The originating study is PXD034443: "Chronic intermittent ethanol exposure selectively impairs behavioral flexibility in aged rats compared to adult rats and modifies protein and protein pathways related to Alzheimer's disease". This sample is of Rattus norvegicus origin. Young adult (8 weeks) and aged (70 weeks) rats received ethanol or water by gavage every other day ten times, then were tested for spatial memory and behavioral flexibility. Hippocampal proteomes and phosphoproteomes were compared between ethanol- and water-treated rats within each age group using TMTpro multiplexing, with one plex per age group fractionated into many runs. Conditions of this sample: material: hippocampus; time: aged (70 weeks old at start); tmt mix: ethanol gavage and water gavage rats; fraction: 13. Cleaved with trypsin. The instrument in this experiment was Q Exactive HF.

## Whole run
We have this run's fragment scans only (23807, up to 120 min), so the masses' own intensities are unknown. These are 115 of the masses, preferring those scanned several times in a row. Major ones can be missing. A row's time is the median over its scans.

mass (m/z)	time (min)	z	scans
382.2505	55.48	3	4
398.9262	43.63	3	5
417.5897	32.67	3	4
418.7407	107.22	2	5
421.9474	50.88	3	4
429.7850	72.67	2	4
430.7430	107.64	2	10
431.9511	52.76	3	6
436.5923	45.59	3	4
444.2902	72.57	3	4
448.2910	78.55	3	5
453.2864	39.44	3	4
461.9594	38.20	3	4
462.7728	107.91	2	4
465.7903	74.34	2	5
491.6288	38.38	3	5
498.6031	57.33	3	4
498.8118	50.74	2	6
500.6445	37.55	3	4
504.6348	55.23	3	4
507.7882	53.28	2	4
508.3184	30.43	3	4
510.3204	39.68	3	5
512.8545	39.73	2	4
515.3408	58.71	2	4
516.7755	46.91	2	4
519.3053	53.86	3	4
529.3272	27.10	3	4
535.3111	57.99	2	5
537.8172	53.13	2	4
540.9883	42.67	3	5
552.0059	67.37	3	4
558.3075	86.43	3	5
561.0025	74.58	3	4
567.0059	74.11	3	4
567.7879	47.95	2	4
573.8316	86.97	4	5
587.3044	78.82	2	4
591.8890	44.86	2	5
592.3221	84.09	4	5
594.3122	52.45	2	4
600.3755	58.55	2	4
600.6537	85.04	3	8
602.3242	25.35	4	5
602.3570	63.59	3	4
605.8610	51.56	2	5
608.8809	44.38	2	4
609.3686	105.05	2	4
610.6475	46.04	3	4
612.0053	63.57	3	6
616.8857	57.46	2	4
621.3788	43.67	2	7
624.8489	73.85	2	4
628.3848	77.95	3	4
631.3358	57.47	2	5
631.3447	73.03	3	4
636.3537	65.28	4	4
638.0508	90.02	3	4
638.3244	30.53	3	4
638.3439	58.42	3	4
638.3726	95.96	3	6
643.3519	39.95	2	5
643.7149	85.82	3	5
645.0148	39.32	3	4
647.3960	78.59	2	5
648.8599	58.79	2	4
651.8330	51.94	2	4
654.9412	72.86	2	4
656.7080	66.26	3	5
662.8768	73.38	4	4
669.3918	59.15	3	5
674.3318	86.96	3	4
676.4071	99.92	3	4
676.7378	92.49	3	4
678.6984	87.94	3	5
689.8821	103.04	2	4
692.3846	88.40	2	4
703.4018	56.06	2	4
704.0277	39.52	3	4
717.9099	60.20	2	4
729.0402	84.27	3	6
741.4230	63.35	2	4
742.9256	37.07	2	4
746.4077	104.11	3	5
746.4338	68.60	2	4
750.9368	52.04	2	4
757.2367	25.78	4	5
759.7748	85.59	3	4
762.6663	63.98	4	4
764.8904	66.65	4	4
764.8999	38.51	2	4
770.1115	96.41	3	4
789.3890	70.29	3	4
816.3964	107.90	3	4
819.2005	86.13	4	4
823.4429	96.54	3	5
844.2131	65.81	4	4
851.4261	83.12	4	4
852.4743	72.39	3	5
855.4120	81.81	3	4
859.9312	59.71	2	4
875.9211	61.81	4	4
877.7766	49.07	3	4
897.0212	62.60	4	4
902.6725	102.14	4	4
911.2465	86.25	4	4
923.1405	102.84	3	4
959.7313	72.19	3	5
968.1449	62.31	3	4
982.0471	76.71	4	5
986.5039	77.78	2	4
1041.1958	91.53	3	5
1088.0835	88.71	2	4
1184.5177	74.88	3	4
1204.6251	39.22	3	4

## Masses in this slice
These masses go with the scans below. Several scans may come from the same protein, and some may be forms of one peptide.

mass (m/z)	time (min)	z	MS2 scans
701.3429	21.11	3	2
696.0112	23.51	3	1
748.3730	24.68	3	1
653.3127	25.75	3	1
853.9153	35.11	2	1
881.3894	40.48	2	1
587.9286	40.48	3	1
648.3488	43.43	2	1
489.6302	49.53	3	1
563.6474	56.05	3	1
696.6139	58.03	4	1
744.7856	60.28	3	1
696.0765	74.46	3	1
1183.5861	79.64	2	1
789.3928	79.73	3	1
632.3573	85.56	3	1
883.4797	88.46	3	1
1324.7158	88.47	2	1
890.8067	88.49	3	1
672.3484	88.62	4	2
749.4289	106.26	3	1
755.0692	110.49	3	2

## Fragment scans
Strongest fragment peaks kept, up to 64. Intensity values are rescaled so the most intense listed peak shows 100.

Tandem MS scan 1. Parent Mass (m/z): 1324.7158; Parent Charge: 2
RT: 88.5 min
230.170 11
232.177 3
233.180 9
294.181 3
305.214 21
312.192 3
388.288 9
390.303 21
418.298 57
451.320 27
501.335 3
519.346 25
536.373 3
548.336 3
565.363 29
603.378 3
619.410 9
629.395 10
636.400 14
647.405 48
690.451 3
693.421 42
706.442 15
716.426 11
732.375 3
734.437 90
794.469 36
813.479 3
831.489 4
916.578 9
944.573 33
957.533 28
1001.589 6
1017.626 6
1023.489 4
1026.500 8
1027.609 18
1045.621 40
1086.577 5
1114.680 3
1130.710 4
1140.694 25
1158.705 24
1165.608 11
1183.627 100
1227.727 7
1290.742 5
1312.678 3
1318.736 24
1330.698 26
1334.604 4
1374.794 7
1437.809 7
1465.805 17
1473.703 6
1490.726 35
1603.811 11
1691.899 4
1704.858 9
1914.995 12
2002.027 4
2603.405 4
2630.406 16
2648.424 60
What each peak is: {"internal PLT-H2O": 294.181, "whole tag": 305.214, "internal PLT": 312.192, "a1": 390.303, "b1": 418.298, "y1": 451.320, "b2-H2O": 501.335, "b2": 519.346, "y2-NH3": 548.336, "y2": 565.363, "a3": 619.410, "b3-H2O": 629.395, "y3": 636.400, "b3": 647.405, "y4": 693.421, "a4": 706.442, "b4-H2O": 716.426, "internal PLTIC[Carbamidomethyl]F": 732.375, "b4": 734.437, "y5": 794.469, "b5-H2O": 813.479, "b5": 831.489, "a6": 916.578, "b6": 944.573, "y6": 957.533, "a7": 1017.626, "b7-H2O": 1027.609, "b7": 1045.621, "y7": 1086.577, "a8": 1130.710, "b8-H2O": 1140.694, "b8": 1158.705, "y8-H2O": 1165.608, "y8": 1183.627, "a9": 1290.742, "y9-H2O": 1312.678, "b9": 1318.736, "y9": 1330.698, "a10": 1437.809, "b10": 1465.805, "y10-NH3": 1473.703, "y10": 1490.726, "y11": 1603.811, "b12": 1691.899, "y12": 1704.858, "y14": 1914.995, "y15": 2002.027, "prec": 2648.424}
Candidate: [TMTpro]-ITQSPLTIC[Carbamidomethyl]FPEYTGANK[TMTpro] (confidence 99%)

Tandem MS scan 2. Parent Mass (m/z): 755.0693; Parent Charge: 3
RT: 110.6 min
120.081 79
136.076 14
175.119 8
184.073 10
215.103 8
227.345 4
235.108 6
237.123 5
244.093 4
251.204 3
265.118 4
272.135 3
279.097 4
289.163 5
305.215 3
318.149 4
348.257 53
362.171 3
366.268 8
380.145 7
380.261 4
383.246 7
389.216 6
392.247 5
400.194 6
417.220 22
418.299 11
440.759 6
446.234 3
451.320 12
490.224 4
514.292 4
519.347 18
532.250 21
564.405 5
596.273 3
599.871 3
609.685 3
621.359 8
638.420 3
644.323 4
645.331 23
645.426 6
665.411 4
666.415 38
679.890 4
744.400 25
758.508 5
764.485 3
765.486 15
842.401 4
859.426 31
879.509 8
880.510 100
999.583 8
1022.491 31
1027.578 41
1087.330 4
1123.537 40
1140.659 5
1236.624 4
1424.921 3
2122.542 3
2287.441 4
What each peak is: {"imm(F)": 120.081, "imm(Y)": 136.076, "y1": 175.119, "internal VD": 215.103, "internal TY-CO": 237.123, "internal DQ": 244.093, "internal TY": 265.118, "y2-NH3": 272.135, "internal YD": 279.097, "y2": 289.163, "whole tag": 305.215, "internal FVD": 362.171, "internal TYD": 380.145, "y3-NH3": 400.194, "y3": 417.220, "b1": 418.299, "b2": 519.347, "y4": 532.250, "a3": 638.420, "y5": 645.331, "b3": 666.415, "y6": 744.400, "b4": 765.486, "y7-NH3": 842.401, "y7": 859.426, "b5": 880.510, "a6": 999.583, "y8": 1022.491, "b6": 1027.578, "y9": 1123.537, "b7": 1140.659, "y10": 1236.624}
Candidate: [TMTpro]-LTFVDFLTYDVLDQNR (confidence 99%)

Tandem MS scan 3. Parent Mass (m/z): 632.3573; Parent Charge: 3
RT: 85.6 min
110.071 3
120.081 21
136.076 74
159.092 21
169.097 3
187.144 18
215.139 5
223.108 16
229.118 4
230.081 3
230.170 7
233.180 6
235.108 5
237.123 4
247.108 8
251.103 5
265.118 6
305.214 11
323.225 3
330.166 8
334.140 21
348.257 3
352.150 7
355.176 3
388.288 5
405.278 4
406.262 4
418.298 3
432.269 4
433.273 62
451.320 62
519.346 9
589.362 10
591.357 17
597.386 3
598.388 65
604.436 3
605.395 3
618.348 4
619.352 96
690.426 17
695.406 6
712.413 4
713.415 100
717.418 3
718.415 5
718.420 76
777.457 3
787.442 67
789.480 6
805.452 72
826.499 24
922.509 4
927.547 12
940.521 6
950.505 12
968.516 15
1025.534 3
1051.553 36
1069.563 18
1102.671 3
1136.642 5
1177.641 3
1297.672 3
What each peak is: {"imm(F)": 120.081, "imm(Y)": 136.076, "imm(W)": 159.092, "internal TI-CO": 187.144, "internal TI": 215.139, "internal SY-CO": 223.108, "internal ID": 229.118, "internal YT-CO": 237.123, "internal YT-H2O": 247.108, "internal SY": 251.103, "internal YT": 265.118, "whole tag": 305.214, "internal TID": 330.166, "internal SYT-H2O": 334.140, "internal SYT": 352.150, "a1": 405.278, "b1": 433.273, "y1": 451.320, "a2": 591.357, "y2": 598.388, "b2": 619.352, "a3": 690.426, "y3-H2O": 695.406, "y3": 713.415, "b3": 718.420, "a4": 777.457, "b4-H2O": 787.442, "b4": 805.452, "y4": 826.499, "y5": 927.547, "a5": 940.521, "b5-H2O": 950.505, "b5": 968.516, "b6-H2O": 1051.553, "b6": 1069.563, "y7": 1177.641, "b8": 1297.672}
Candidate: [TMTpro]-QWVSYTIDFK[TMTpro] (confidence 99%)

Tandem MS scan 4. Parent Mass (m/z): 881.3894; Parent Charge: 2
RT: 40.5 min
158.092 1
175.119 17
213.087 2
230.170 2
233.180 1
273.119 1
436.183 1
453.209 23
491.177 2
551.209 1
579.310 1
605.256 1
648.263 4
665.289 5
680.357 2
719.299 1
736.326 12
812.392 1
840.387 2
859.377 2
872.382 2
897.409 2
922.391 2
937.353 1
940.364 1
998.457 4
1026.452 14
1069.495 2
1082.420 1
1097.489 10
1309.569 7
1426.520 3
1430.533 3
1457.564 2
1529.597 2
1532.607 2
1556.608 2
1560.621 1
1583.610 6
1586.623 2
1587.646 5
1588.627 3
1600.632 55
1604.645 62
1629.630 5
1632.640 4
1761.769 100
What each peak is: {"y1-NH3": 158.092, "y1": 175.119, "y2-NH3": 273.119, "y3-NH3": 436.183, "y3": 453.209, "internal PDYD": 491.177, "y4-NH3": 551.209, "b2": 579.310, "y5-NH3": 648.263, "y5": 665.289, "b3": 680.357, "y6-NH3": 719.299, "y6": 736.326, "a4": 812.392, "b4": 840.387, "prec-H2O^2+": 872.382, "b5": 897.409, "y8": 922.391, "a6": 998.457, "b6": 1026.452, "a7": 1069.495, "y9": 1082.420, "b7": 1097.489, "b9": 1309.569, "b11": 1587.646, "prec": 1761.769}
Candidate: [TMTpro]-Q[Ammonia-loss]YTC[Carbamidomethyl]GEAPDYDR (confidence 75%)

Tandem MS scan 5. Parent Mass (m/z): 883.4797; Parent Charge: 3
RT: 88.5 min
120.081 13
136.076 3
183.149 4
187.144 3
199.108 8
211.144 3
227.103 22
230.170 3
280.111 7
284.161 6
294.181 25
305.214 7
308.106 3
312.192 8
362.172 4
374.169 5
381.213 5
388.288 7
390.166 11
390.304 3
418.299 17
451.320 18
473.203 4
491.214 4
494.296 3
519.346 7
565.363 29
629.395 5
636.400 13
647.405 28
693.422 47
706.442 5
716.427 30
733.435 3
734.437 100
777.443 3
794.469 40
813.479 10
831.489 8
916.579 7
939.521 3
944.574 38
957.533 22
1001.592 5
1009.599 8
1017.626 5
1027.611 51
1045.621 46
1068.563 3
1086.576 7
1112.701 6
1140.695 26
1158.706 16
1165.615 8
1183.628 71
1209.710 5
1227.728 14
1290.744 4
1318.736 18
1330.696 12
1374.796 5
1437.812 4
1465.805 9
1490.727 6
The same neutral mass as scan 1, at another charge and at about the same time. Shared peaks include scan 1's y3, y4, y5, y6, y7, y8, y9 and y10.
What each peak is: {"imm(F)": 120.081, "imm(Y)": 136.076, "internal PL-CO": 183.149, "internal PE-CO": 199.108, "internal PL": 211.144, "internal PE": 227.103, "internal C[Carbamidomethyl]F-CO": 280.111, "internal PLT-H2O": 294.181, "whole tag": 305.214, "internal C[Carbamidomethyl]F": 308.106, "internal PLT": 312.192, "internal FPE": 374.169, "internal PEY": 390.166, "a1": 390.304, "b1": 418.299, "y1": 451.320, "internal PEYT": 491.214, "b2": 519.346, "y2": 565.363, "b3-H2O": 629.395, "y3": 636.400, "b3": 647.405, "y4": 693.422, "a4": 706.442, "b4-H2O": 716.427, "b4": 734.437, "y5-NH3": 777.443, "y5": 794.469, "b5-H2O": 813.479, "b5": 831.489, "a6": 916.579, "y6-H2O": 939.521, "b6": 944.574, "y6": 957.533, "a7": 1017.626, "b7-H2O": 1027.611, "b7": 1045.621, "y7-H2O": 1068.563, "y7": 1086.576, "b8-H2O": 1140.695, "b8": 1158.706, "y8-H2O": 1165.615, "y8": 1183.628, "a9": 1290.744, "b9": 1318.736, "y9": 1330.696, "a10": 1437.812, "b10": 1465.805, "y10": 1490.727}
Candidate: [TMTpro]-ITQSPLTIC[Carbamidomethyl]FPEYTGANK[TMTpro] (confidence 99%)

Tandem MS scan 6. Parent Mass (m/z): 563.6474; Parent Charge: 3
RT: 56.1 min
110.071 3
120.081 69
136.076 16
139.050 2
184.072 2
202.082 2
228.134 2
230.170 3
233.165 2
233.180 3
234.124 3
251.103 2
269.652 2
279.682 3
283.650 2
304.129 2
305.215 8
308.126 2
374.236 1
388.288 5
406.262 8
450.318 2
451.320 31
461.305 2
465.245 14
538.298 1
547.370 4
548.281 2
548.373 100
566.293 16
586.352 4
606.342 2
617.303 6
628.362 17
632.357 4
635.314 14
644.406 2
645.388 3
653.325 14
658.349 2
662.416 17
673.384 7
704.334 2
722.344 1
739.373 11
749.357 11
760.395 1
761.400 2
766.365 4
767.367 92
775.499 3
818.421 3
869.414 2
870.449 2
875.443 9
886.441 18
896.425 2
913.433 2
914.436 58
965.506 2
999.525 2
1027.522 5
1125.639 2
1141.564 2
What each peak is: {"imm(F)": 120.081, "internal SN-H2O": 184.072, "internal SN": 202.082, "internal LN": 228.134, "whole tag": 305.215, "y1": 451.320, "b1": 465.245, "a2": 538.298, "b2-H2O": 548.281, "y2": 548.373, "b2": 566.293, "b3-H2O": 635.314, "y3-H2O": 644.406, "y3-NH3": 645.388, "b3": 653.325, "y3": 662.416, "a4": 739.373, "b4-H2O": 749.357, "b4": 767.367, "y4": 775.499, "a5": 886.441, "b5-H2O": 896.425, "b5": 914.436, "a6": 999.525, "b6": 1027.522, "b7": 1141.564}
Candidate: [TMTpro]-C[Carbamidomethyl]TSNFLNPK[TMTpro] (confidence 99%)

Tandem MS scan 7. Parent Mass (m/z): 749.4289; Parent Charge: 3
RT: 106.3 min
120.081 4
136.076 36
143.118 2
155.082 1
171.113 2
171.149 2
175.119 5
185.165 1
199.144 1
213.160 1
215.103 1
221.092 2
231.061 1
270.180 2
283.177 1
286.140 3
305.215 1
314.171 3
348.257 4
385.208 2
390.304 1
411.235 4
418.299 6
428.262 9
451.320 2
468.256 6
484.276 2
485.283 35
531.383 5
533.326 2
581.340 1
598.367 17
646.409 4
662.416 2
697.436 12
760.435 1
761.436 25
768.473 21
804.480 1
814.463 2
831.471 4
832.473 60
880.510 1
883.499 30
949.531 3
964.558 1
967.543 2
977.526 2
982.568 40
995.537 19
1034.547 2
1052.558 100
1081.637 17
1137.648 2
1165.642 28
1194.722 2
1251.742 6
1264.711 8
What each peak is: {"imm(Y)": 136.076, "internal GL-CO": 143.118, "internal GP": 155.082, "internal GL": 171.113, "internal VV-CO": 171.149, "y1": 175.119, "internal LV-CO": 185.165, "internal VV": 199.144, "internal LV": 213.160, "internal VD": 215.103, "internal YG": 221.092, "internal DD": 231.061, "internal GLV": 270.180, "internal VDA": 286.140, "whole tag": 305.215, "internal VVD": 314.171, "internal VVDA": 385.208, "a1": 390.304, "y4-NH3": 411.235, "b1": 418.299, "y4": 428.262, "y5-NH3": 468.256, "y5": 485.283, "b2": 531.383, "y6-NH3": 581.340, "y6": 598.367, "b3": 646.409, "y7": 697.436, "b4": 761.436, "y8": 768.473, "a5": 804.480, "b5-H2O": 814.463, "b5": 832.473, "y9": 883.499, "y10-H2O": 964.558, "a6": 967.543, "b6-H2O": 977.526, "y10": 982.568, "b6": 995.537, "b7-H2O": 1034.547, "b7": 1052.558, "y11": 1081.637, "a8": 1137.648, "b8": 1165.642, "y12": 1194.722, "y13": 1251.742, "b9": 1264.711}
Candidate: [TMTpro]-LIDDAYGLVVDAVLGPGVR (confidence 99%)

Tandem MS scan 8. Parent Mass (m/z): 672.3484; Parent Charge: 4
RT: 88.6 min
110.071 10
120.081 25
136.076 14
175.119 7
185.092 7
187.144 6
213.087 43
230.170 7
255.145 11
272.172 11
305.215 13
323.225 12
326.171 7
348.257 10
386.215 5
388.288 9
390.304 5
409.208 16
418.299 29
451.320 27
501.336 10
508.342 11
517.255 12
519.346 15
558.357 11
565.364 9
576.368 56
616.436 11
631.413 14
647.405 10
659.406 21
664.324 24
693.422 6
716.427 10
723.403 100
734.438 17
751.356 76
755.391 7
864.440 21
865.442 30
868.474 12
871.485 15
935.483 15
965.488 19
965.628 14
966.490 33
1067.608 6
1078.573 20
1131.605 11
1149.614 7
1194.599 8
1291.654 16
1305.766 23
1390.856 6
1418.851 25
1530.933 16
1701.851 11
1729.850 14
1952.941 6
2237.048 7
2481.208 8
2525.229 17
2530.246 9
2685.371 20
What each peak is: {"imm(F)": 120.081, "imm(Y)": 136.076, "whole tag": 305.215, "a1": 390.304, "b1": 418.299, "y1": 451.320, "b2-H2O": 501.336, "b2": 519.346, "y2": 565.364, "b3": 647.405, "y4": 693.422, "b4-H2O": 716.427, "b4": 734.438, "a12": 1701.851, "b12": 1729.850, "y14": 1952.941}
Candidate: [TMTpro]-ITQSPLTIC[Carbamidomethyl]FPEYTGANK[TMTpro] + a calcium ion in place of two protons (+37.947 Da) (site open) (confidence 40%)

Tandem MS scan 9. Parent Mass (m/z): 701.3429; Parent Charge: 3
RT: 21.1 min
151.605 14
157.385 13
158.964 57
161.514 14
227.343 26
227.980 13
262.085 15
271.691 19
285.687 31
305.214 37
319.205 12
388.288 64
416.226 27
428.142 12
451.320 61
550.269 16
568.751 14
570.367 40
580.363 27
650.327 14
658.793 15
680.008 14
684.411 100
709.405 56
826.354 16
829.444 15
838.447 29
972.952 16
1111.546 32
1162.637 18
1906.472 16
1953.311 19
What each peak is: {"internal NM[Oxidation]": 262.085, "b2^2+": 285.687, "whole tag": 305.214, "b4^2+": 416.226, "y1": 451.320, "b2": 570.367, "y2": 580.363, "prec-CH4SO^3+": 680.008, "b3": 684.411, "y3": 709.405, "b11^2+": 826.354, "y4": 838.447, "y7": 1111.546}
Candidate: K[TMTpro]HNM[Oxidation]C[Carbamidomethyl]GDTEEEK[TMTpro] (confidence 95%)

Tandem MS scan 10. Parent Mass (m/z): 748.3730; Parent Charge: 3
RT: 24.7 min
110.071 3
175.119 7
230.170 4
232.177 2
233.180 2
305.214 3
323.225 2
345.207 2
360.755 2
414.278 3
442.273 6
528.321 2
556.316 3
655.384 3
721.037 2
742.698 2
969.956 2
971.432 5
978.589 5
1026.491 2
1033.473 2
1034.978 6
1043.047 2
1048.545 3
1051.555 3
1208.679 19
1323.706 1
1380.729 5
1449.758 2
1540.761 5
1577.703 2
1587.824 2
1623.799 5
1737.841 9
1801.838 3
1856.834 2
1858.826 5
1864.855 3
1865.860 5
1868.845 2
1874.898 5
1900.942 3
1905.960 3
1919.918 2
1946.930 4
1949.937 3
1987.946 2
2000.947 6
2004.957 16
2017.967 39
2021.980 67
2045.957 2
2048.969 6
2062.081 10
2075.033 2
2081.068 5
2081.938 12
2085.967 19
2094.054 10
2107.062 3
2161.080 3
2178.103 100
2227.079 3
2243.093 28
What each peak is: {"imm(H)": 110.071, "y1": 175.119, "whole tag": 305.214, "y3^2+": 360.755, "a1": 414.278, "b1": 442.273, "a2": 528.321, "b2": 556.316, "prec-NH3^3+": 742.698, "b6-CH4SO": 971.432, "y5": 978.589, "b12-NH3^2+": 1026.491, "y7": 1208.679, "y8": 1323.706, "y9": 1380.729, "y10": 1540.761, "y11-CH4SO": 1623.799, "y12-CH4SO": 1737.841, "y12": 1801.838, "prec": 2243.093}
Candidate: [TMTpro]-HNM[Oxidation]C[Carbamidomethyl]GDTEEEK[TMTpro]IR (confidence 90%)

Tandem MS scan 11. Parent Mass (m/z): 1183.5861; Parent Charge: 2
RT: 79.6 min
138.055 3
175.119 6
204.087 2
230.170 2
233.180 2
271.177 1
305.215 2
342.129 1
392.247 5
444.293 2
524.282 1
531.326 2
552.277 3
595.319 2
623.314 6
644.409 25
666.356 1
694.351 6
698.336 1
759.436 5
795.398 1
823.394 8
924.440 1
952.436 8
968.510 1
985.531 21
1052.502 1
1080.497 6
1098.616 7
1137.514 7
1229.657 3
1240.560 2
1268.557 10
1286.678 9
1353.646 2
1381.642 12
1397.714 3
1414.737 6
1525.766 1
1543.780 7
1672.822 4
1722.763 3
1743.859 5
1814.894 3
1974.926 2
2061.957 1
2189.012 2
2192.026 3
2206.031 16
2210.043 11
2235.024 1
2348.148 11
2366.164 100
What each peak is: {"y1": 175.119, "y2-NH3": 271.177, "whole tag": 305.215, "internal PED": 342.129, "b1": 392.247, "y4": 444.293, "a2": 524.282, "y5": 531.326, "b2": 552.277, "a3": 595.319, "b3": 623.314, "y6": 644.409, "a4": 666.356, "b4": 694.351, "y7": 759.436, "a5": 795.398, "b5": 823.394, "a6": 924.440, "b6": 952.436, "y9-NH3": 968.510, "y9": 985.531, "a7": 1052.502, "b7": 1080.497, "y10": 1098.616, "b8": 1137.514, "y11": 1229.657, "a9": 1240.560, "b9": 1268.557, "y12": 1286.678, "a10": 1353.646, "b10": 1381.642, "y13-NH3": 1397.714, "y13": 1414.737, "y14-H2O": 1525.766, "y14": 1543.780, "y15": 1672.822, "b13": 1722.763, "y16": 1743.859, "y17": 1814.894, "y18": 1974.926, "b17-NH3": 2061.957, "prec": 2366.164}
Candidate: [TMTpro]-SC[Carbamidomethyl]AAEEQGMLPEDLSGVIR (confidence 99%)

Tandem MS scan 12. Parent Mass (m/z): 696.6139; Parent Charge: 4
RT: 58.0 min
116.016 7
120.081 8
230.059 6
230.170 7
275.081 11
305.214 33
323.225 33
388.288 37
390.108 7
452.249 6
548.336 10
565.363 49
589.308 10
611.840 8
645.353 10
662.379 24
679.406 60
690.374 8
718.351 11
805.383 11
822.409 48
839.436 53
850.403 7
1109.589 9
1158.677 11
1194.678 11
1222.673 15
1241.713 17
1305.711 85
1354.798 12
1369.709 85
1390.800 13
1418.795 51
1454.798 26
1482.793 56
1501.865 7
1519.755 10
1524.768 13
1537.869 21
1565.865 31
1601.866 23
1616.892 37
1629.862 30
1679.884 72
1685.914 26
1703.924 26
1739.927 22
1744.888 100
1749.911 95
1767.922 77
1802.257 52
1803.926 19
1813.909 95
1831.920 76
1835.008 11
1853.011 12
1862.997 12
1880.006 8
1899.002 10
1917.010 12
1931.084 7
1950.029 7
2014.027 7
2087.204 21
What each peak is: {"imm(F)": 120.081, "whole tag": 305.214, "b1": 452.249, "y2-NH3": 548.336, "y2": 565.363, "b2": 589.308, "y3-NH3": 662.379, "y3": 679.406, "b3": 718.351, "b4": 805.383, "y4-NH3": 822.409, "y4": 839.436, "b10-NH3": 1813.909}
Candidate: [TMTpro]-M[Oxidation]HESMK[TMTpro]LFDSIC[Carbamidomethyl]NNK[TMTpro] selected as M+1 (confidence 90%)

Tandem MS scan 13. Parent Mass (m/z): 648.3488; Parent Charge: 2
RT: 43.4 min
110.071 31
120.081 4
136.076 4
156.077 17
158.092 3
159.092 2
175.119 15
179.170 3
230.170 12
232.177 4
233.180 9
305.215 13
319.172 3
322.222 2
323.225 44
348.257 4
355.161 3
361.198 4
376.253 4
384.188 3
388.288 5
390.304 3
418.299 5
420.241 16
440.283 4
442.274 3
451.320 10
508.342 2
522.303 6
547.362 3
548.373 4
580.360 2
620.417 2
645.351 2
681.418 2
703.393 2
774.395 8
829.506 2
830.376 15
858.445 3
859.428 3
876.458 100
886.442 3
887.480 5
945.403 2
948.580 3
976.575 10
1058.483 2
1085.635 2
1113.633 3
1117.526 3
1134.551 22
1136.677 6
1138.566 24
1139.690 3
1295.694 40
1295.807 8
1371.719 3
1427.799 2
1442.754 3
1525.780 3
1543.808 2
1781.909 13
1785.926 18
What each peak is: {"imm(Y)": 136.076, "y1-NH3": 158.092, "y1": 175.119, "whole tag": 305.215, "internal PGAE": 355.161, "b1": 420.241, "y4": 522.303, "b4": 645.351, "b5": 774.395, "y8-H2O": 858.445, "y8-NH3": 859.428, "y8": 876.458, "b6": 887.480, "prec": 1295.694}
Candidate: [TMTpro]-DPGAELYAR (confidence 98%)

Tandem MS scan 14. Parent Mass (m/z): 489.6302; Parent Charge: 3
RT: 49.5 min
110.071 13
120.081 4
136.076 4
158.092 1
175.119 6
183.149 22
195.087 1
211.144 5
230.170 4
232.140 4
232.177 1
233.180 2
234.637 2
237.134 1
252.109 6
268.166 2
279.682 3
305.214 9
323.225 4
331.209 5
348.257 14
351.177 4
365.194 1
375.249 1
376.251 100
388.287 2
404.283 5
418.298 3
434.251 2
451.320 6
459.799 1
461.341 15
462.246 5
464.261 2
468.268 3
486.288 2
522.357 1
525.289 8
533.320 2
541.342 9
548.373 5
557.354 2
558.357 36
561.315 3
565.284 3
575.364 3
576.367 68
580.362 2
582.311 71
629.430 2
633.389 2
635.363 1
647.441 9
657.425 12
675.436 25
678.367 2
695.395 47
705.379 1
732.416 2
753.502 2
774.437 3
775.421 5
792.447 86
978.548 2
What each peak is: {"imm(H)": 110.071, "y1-NH3": 158.092, "y1": 175.119, "internal PL-CO": 183.149, "internal GH": 195.087, "internal PL": 211.144, "y2": 232.140, "y4^2+": 234.637, "internal HV": 237.134, "internal GGH": 252.109, "internal PLG": 268.166, "whole tag": 305.214, "y3": 331.209, "a1": 348.257, "internal GGHV": 351.177, "internal LGGH": 365.194, "b1": 376.251, "a2": 461.341, "internal PLGGH": 462.246, "y4": 468.268, "y5": 525.289, "a3": 548.373, "b3-H2O": 558.357, "internal PLGGHV": 561.315, "y6-NH3": 565.284, "b3": 576.367, "y6": 582.311, "a4": 647.441, "b4-H2O": 657.425, "b4": 675.436, "y7-NH3": 678.367, "y7": 695.395, "y8-NH3": 775.421, "y8": 792.447, "y10": 978.548}
Candidate: [TMTpro]-AISVPLGGHVGR (confidence 99%)

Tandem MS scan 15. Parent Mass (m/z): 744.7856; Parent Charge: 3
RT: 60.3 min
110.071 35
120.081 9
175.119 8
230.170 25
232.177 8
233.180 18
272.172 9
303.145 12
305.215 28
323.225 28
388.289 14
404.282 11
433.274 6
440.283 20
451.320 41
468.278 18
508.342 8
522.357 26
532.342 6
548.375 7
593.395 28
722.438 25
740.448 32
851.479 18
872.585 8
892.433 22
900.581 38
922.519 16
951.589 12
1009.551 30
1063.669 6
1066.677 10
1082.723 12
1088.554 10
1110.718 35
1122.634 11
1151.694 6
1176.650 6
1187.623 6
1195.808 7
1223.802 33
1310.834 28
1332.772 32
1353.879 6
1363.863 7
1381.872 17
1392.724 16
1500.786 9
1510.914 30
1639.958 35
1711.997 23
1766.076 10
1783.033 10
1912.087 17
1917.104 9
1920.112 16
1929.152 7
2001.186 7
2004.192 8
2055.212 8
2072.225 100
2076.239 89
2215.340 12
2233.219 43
What each peak is: {"whole tag": 305.215, "a1": 440.283, "y1": 451.320, "b1": 468.278, "y2": 522.357, "y3": 593.395, "y4": 722.438, "y5": 851.479, "a2": 872.585, "b2": 900.581, "y6": 922.519, "y7": 1009.551, "a4": 1082.723, "b4": 1110.718, "y8": 1122.634, "a5": 1195.808, "b5": 1223.802, "b6": 1310.834, "y10": 1332.772, "a7": 1353.879, "b7-H2O": 1363.863, "b7": 1381.872, "b8": 1510.914, "b9": 1639.958}
Candidate: [TMTpro]-YK[TMTpro]PLLSAEEAAK[TMTpro] (confidence 99%)

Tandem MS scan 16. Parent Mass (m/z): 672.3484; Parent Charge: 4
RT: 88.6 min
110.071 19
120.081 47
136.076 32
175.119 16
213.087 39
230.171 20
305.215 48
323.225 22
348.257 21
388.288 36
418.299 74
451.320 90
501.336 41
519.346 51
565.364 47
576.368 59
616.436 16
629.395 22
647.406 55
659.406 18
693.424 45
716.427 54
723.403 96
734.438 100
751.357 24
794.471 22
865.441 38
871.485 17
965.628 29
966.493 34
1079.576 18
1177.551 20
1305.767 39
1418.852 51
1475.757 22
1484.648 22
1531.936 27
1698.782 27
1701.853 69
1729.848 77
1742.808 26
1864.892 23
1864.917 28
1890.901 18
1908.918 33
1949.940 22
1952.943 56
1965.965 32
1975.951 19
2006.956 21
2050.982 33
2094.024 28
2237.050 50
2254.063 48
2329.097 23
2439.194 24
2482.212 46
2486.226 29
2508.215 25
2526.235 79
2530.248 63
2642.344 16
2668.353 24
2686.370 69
Relative to scan 5, the neutral mass is about 37.95 Da heavier. The peaks in common include scan 5's b1, b2, b3, b4, y1, y2, y4 and y5.
What each peak is: {"imm(F)": 120.081, "imm(Y)": 136.076, "whole tag": 305.215, "b1": 418.299, "y1": 451.320, "b2-H2O": 501.336, "b2": 519.346, "y2": 565.364, "b3-H2O": 629.395, "b3": 647.406, "y4": 693.424, "b4-H2O": 716.427, "b4": 734.438, "y5": 794.471, "a12": 1701.853, "b12": 1729.848, "y12": 1742.808, "y14": 1952.943, "b14-H2O": 1975.951, "b15": 2050.982, "prec": 2686.370}
Candidate: [TMTpro]-ITQSPLTIC[Carbamidomethyl]FPEYTGANK[TMTpro] + a calcium ion in place of two protons (+37.947 Da) (site open) (confidence 90%)

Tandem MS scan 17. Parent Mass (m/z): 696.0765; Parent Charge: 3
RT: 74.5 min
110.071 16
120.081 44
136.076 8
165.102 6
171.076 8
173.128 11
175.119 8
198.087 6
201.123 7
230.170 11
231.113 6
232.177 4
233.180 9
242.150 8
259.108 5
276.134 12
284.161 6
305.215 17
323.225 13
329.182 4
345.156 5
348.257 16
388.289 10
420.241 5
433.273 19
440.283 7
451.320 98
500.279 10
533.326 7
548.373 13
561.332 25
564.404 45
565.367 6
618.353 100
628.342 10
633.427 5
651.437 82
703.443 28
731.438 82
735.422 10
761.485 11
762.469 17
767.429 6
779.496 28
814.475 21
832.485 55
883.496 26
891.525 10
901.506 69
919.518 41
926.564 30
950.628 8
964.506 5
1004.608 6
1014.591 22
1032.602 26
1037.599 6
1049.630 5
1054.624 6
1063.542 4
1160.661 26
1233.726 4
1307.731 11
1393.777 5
What each peak is: {"imm(F)": 120.081, "internal SL-CO": 173.128, "internal SL": 201.123, "internal LQ": 242.150, "internal QF": 276.134, "whole tag": 305.215, "internal SLQ": 329.182, "b1": 433.273, "y1": 451.320, "b2": 561.332, "y2": 564.404, "b3": 618.353, "y3-H2O": 633.427, "y3": 651.437, "a4": 703.443, "b4": 731.438, "y4-H2O": 761.485, "y4-NH3": 762.469, "y4": 779.496, "b5-H2O": 814.475, "b5": 832.485, "a6": 891.525, "b6-H2O": 901.506, "b6": 919.518, "y5": 926.564, "a7": 1004.608, "b7-H2O": 1014.591, "b7": 1032.602, "y6-NH3": 1037.599, "y6": 1054.624, "b8": 1160.661, "b9": 1307.731}
Candidate: [TMTpro]-QQGITSLQFQSLK[TMTpro] (confidence 99%)

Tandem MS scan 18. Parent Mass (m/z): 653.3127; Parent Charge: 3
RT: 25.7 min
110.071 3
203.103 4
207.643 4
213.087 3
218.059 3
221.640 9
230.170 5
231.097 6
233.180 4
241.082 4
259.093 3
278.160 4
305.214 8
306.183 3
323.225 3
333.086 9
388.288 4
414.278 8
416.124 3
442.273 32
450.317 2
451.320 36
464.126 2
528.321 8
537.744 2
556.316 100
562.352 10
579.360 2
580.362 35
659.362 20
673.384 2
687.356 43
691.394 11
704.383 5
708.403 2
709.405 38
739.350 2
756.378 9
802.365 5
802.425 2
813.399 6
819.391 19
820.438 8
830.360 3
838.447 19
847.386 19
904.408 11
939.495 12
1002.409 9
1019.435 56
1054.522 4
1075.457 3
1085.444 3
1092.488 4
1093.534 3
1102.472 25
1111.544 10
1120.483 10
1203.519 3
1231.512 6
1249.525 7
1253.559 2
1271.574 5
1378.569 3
Relative to scan 9, the neutral mass is about 144.09 Da lighter. Recurring here: that scan's y1, y2, y3, y4 and y7.
What each peak is: {"imm(H)": 110.071, "internal TE-CO": 203.103, "internal TE-H2O": 213.087, "internal C[Carbamidomethyl]G": 218.059, "b1^2+": 221.640, "internal TE": 231.097, "internal EE-H2O": 241.082, "internal EE": 259.093, "whole tag": 305.214, "internal C[Carbamidomethyl]GD": 333.086, "a1": 414.278, "b1": 442.273, "y1": 451.320, "internal MC[Carbamidomethyl]GD": 464.126, "a2": 528.321, "b2": 556.316, "y2-H2O": 562.352, "y2": 580.362, "a3": 659.362, "b3": 687.356, "y3-H2O": 691.394, "y3": 709.405, "a4": 819.391, "y4-H2O": 820.438, "b4-NH3": 830.360, "y4": 838.447, "b4": 847.386, "b5": 904.408, "y5": 939.495, "b6-NH3": 1002.409, "b6": 1019.435, "y6": 1054.522, "a7": 1092.488, "y7-H2O": 1093.534, "b7-H2O": 1102.472, "y7": 1111.544, "b7": 1120.483, "b8-H2O": 1231.512, "b8": 1249.525, "y8-H2O": 1253.559, "y8": 1271.574, "b9": 1378.569}
Candidate: [TMTpro]-HNMC[Carbamidomethyl]GDTEEEK[TMTpro] (confidence 99%)

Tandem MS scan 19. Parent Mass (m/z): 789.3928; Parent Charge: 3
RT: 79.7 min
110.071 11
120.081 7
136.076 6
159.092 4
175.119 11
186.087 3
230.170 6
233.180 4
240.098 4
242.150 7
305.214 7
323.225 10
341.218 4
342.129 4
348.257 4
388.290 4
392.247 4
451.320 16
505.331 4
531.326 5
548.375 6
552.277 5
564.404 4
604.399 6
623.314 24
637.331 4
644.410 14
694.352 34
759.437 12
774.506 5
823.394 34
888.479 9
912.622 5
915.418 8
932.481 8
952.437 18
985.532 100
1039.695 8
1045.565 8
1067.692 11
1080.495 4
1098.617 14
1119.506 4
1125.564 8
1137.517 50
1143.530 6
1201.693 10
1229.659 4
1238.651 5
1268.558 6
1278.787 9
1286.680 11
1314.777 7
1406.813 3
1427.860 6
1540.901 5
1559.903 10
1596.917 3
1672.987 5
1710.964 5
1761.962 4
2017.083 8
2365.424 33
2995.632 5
Same neutral mass as scan 11, at another charge and at about the same time. Recurring here: scan 11's y1, y5, y6, y7, y9, y10, y11 and y12.
What each peak is: {"y1": 175.119, "internal QG": 186.087, "whole tag": 305.214, "internal PED": 342.129, "b1": 392.247, "y5": 531.326, "b2": 552.277, "b3": 623.314, "y6": 644.410, "b4": 694.352, "y7": 759.437, "b5": 823.394, "y8": 888.479, "b6": 952.437, "y9": 985.532, "b7": 1080.495, "y10": 1098.617, "b8-H2O": 1119.506, "b8": 1137.517, "y11": 1229.659, "b9": 1268.558, "y12": 1286.680}
Candidate: [TMTpro]-SC[Carbamidomethyl]AAEEQGMLPEDLSGVIR (confidence 99%)

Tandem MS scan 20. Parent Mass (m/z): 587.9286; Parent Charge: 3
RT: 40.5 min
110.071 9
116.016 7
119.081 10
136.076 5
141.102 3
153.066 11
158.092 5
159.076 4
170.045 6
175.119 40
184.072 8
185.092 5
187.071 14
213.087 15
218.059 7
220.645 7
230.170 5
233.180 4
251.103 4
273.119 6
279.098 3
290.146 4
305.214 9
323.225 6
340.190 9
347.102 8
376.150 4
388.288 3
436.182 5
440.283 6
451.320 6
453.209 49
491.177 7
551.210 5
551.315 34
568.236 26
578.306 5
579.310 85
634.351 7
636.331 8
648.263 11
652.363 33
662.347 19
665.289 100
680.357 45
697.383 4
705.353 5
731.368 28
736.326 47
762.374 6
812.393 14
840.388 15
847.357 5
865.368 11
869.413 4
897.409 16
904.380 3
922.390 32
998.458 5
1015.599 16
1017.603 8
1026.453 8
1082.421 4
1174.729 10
What each peak is: {"imm(Y)": 136.076, "y1-NH3": 158.092, "internal GE-CO": 159.076, "y1": 175.119, "internal PD-CO": 185.092, "internal GE": 187.071, "internal PD": 213.087, "internal C[Carbamidomethyl]G": 218.059, "internal DY-CO": 251.103, "y2-NH3": 273.119, "internal DY": 279.098, "y2": 290.146, "whole tag": 305.214, "internal C[Carbamidomethyl]GE": 347.102, "internal PDY": 376.150, "y3-NH3": 436.182, "y3": 453.209, "internal PDYD": 491.177, "y4-NH3": 551.210, "a2": 551.315, "y4": 568.236, "b2": 579.310, "y5-NH3": 648.263, "a3": 652.363, "b3-H2O": 662.347, "y5": 665.289, "b3": 680.357, "y6": 736.326, "a4": 812.393, "b4": 840.388, "y7-H2O": 847.357, "y7": 865.368, "a5": 869.413, "b5": 897.409, "y8-H2O": 904.380, "y8": 922.390, "a6": 998.458, "b6": 1026.453, "y9": 1082.421}
Candidate: [TMTpro]-Q[Ammonia-loss]YTC[Carbamidomethyl]GEAPDYDR (confidence 75%)

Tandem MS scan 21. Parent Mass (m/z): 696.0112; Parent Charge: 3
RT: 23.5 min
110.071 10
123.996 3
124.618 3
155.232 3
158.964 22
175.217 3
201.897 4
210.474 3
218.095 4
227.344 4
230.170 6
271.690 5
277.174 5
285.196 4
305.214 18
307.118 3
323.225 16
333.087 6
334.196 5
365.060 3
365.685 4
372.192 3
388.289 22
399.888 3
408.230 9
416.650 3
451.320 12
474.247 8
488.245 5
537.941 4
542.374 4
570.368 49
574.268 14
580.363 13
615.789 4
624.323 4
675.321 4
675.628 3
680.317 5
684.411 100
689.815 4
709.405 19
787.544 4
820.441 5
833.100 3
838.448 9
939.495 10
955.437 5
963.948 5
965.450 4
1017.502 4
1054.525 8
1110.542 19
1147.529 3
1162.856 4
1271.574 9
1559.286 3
Against scan 9, this peptide measures about 16.00 Da lighter. The peaks in common include that scan's b2, b3, y1, y2, y3 and y4. Moved by the same mass, divided by the ion's charge: scan 9's b4^2+ to 408.230.
What each peak is: {"imm(H)": 110.071, "b2-NH3^2+": 277.174, "whole tag": 305.214, "internal C[Carbamidomethyl]GD": 333.087, "b3-NH3^2+": 334.196, "b4^2+": 408.230, "y1": 451.320, "b5^2+": 488.245, "a2": 542.374, "b2": 570.368, "b7^2+": 574.268, "y2": 580.363, "b8-H2O^2+": 615.789, "b3": 684.411, "y3": 709.405, "y4-H2O": 820.441, "y4": 838.448, "y5": 939.495, "y6": 1054.525, "b7": 1147.529, "y8": 1271.574}
Candidate: K[TMTpro]HNMC[Carbamidomethyl]GDTEEEK[TMTpro] (confidence 95%)

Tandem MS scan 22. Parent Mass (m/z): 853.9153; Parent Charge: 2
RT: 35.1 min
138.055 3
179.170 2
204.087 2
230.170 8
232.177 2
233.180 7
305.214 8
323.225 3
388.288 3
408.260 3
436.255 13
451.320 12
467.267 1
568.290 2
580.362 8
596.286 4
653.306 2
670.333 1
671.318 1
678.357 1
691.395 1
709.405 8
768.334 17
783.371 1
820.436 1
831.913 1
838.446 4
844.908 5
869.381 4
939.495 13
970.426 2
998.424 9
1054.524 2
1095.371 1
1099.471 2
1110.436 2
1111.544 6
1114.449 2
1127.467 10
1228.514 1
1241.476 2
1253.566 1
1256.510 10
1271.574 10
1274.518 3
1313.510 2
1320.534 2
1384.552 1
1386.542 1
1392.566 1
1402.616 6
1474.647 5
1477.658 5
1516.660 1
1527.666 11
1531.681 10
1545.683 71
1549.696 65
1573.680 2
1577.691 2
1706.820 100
Against scan 18, this peptide measures about 251.10 Da lighter. The peaks in common include scan 18's y1, y2, y3, y4, y5, y6, y7 and y8. Moved by the same mass: scan 18's b3 to 436.255 (b1 here), b4 to 596.286 (b2 here), b5 to 653.306 (b3 here), b6 to 768.334 (b4 here), b7 to 869.381 (b5 here).
What each peak is: {"whole tag": 305.214, "a1": 408.260, "b1": 436.255, "y1": 451.320, "a2": 568.290, "y2": 580.362, "b2": 596.286, "b3": 653.306, "y3-H2O": 691.395, "y3": 709.405, "b4": 768.334, "y4-H2O": 820.436, "y4": 838.446, "prec-H2O^2+": 844.908, "b5": 869.381, "y5": 939.495, "a6": 970.426, "b6": 998.424, "y6": 1054.524, "a7": 1099.471, "y7": 1111.544, "b7": 1127.467, "a8": 1228.514, "y8-H2O": 1253.566, "b8": 1256.510, "y8": 1271.574, "prec": 1706.820}
Candidate: [TMTpro]-MC[Carbamidomethyl]GDTEEEK[TMTpro] (confidence 99%)

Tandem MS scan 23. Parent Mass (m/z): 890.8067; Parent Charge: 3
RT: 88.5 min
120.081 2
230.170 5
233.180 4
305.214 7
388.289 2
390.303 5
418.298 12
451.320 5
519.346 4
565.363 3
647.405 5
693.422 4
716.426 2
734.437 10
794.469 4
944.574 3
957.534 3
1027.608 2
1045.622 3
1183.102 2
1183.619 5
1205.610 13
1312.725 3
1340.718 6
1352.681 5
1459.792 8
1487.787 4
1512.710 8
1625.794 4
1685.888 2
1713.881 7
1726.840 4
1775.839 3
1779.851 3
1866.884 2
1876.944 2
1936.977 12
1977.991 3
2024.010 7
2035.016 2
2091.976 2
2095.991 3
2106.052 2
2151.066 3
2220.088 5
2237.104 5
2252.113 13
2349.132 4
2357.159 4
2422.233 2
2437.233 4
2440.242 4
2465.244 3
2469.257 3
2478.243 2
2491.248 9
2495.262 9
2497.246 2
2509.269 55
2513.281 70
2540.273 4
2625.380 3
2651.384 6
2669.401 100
Against scan 5, this peptide measures about 21.98 Da heavier. The peaks in common include scan 5's b4, b6, b7, y1, y2, y4, y5 and y6. Moved by the same mass: scan 5's y8 to 1205.610, y9 to 1352.681, y10 to 1512.710.
What each peak is: {"imm(F)": 120.081, "whole tag": 305.214, "a1": 390.303, "b1": 418.298, "y1": 451.320, "b2": 519.346, "y2": 565.363, "b3": 647.405, "y4": 693.422, "b4-H2O": 716.426, "b4": 734.437, "y5": 794.469, "b6": 944.574, "y6": 957.534, "b7-H2O": 1027.608, "b7": 1045.622, "y8": 1205.610, "y9": 1352.681, "y10": 1512.710, "y11": 1625.794, "a12": 1685.888, "b12": 1713.881, "y12": 1726.840, "b13": 1876.944, "y14": 1936.977, "b14": 1977.991, "y15": 2024.010, "b15": 2035.016, "b16": 2106.052, "b17": 2220.088}
Candidate: [TMTpro]-ITQSPLTIC[Carbamidomethyl]FPEYTGANK[TMTpro] + a sodium ion in place of a proton (+21.982 Da) (site open) (confidence 90%)

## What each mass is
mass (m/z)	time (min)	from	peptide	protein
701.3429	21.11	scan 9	K[TMTpro]HNM[Oxidation]C[Carbamidomethyl]GDTEEEK[TMTpro]	Gstm5
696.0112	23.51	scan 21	K[TMTpro]HNMC[Carbamidomethyl]GDTEEEK[TMTpro]	Gstm5
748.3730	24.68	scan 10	[TMTpro]-HNM[Oxidation]C[Carbamidomethyl]GDTEEEK[TMTpro]IR	Gstm5
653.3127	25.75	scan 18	[TMTpro]-HNMC[Carbamidomethyl]GDTEEEK[TMTpro]	Gstm5
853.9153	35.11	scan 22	[TMTpro]-MC[Carbamidomethyl]GDTEEEK[TMTpro]	Gstm5
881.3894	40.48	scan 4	[TMTpro]-Q[Ammonia-loss]YTC[Carbamidomethyl]GEAPDYDR (uncertain)	Gstm5, if the peptide is right
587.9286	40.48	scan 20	[TMTpro]-Q[Ammonia-loss]YTC[Carbamidomethyl]GEAPDYDR (uncertain)	Gstm5, if the peptide is right
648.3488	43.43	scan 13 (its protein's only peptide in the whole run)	[TMTpro]-DPGAELYAR	B4galnt1 (rests on one peptide)
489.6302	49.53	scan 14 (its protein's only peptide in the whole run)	[TMTpro]-AISVPLGGHVGR	Ddr1 (rests on one peptide)
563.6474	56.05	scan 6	[TMTpro]-C[Carbamidomethyl]TSNFLNPK[TMTpro]	Sort1
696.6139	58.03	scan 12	[TMTpro]-M[Oxidation]HESMK[TMTpro]LFDSIC[Carbamidomethyl]NNK[TMTpro] selected as M+1	Gnai2 (or a close relative)
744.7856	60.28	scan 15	[TMTpro]-YK[TMTpro]PLLSAEEAAK[TMTpro]	Snd1
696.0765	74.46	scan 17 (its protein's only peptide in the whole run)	[TMTpro]-QQGITSLQFQSLK[TMTpro]	Erbb4 (rests on one peptide)
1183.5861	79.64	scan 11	[TMTpro]-SC[Carbamidomethyl]AAEEQGMLPEDLSGVIR	Gnai2
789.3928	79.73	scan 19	[TMTpro]-SC[Carbamidomethyl]AAEEQGMLPEDLSGVIR	Gnai2
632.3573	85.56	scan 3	[TMTpro]-QWVSYTIDFK[TMTpro]	Sort1
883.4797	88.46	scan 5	[TMTpro]-ITQSPLTIC[Carbamidomethyl]FPEYTGANK[TMTpro]	Gnai2
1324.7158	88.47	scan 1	[TMTpro]-ITQSPLTIC[Carbamidomethyl]FPEYTGANK[TMTpro]	Gnai2
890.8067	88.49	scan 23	[TMTpro]-ITQSPLTIC[Carbamidomethyl]FPEYTGANK[TMTpro] and a sodium ion in place of a proton (+21.982 Da), position not fixed by the fragments	Gnai2
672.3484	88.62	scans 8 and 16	[TMTpro]-ITQSPLTIC[Carbamidomethyl]FPEYTGANK[TMTpro], carrying a calcium ion in place of two protons (+37.947 Da) at an undetermined site	Gnai2
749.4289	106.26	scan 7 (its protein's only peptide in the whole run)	[TMTpro]-LIDDAYGLVVDAVLGPGVR	Yjefn3 (rests on one peptide)
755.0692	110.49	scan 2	[TMTpro]-LTFVDFLTYDVLDQNR	Gstm5

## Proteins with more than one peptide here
- Scans 1, 5, 11, 12, 16, 19 and 23: 3 peptides of Guanine nucleotide-binding protein G(i) subunit alpha-2 (Gnai2, P04897). These scans cover residues 111-129, 244-258 and 279-296 of its 355 residues. 1 of the peptides could also come from a close relative. Scan 8 may belong here too.
- Scans 2, 9, 10, 18, 21 and 22: 5 peptides of Glutathione S-transferase Mu 5 (Gstm5, Q9Z1B2). These scans cover residues 87-100 and 157-172 of its 225 residues. Scans 4 and 20 may belong here too.
- Scans 3 and 6: 2 peptides of Sortilin (Sort1, O54861). These scans cover residues 594-603 and 738-746 of its 825 residues.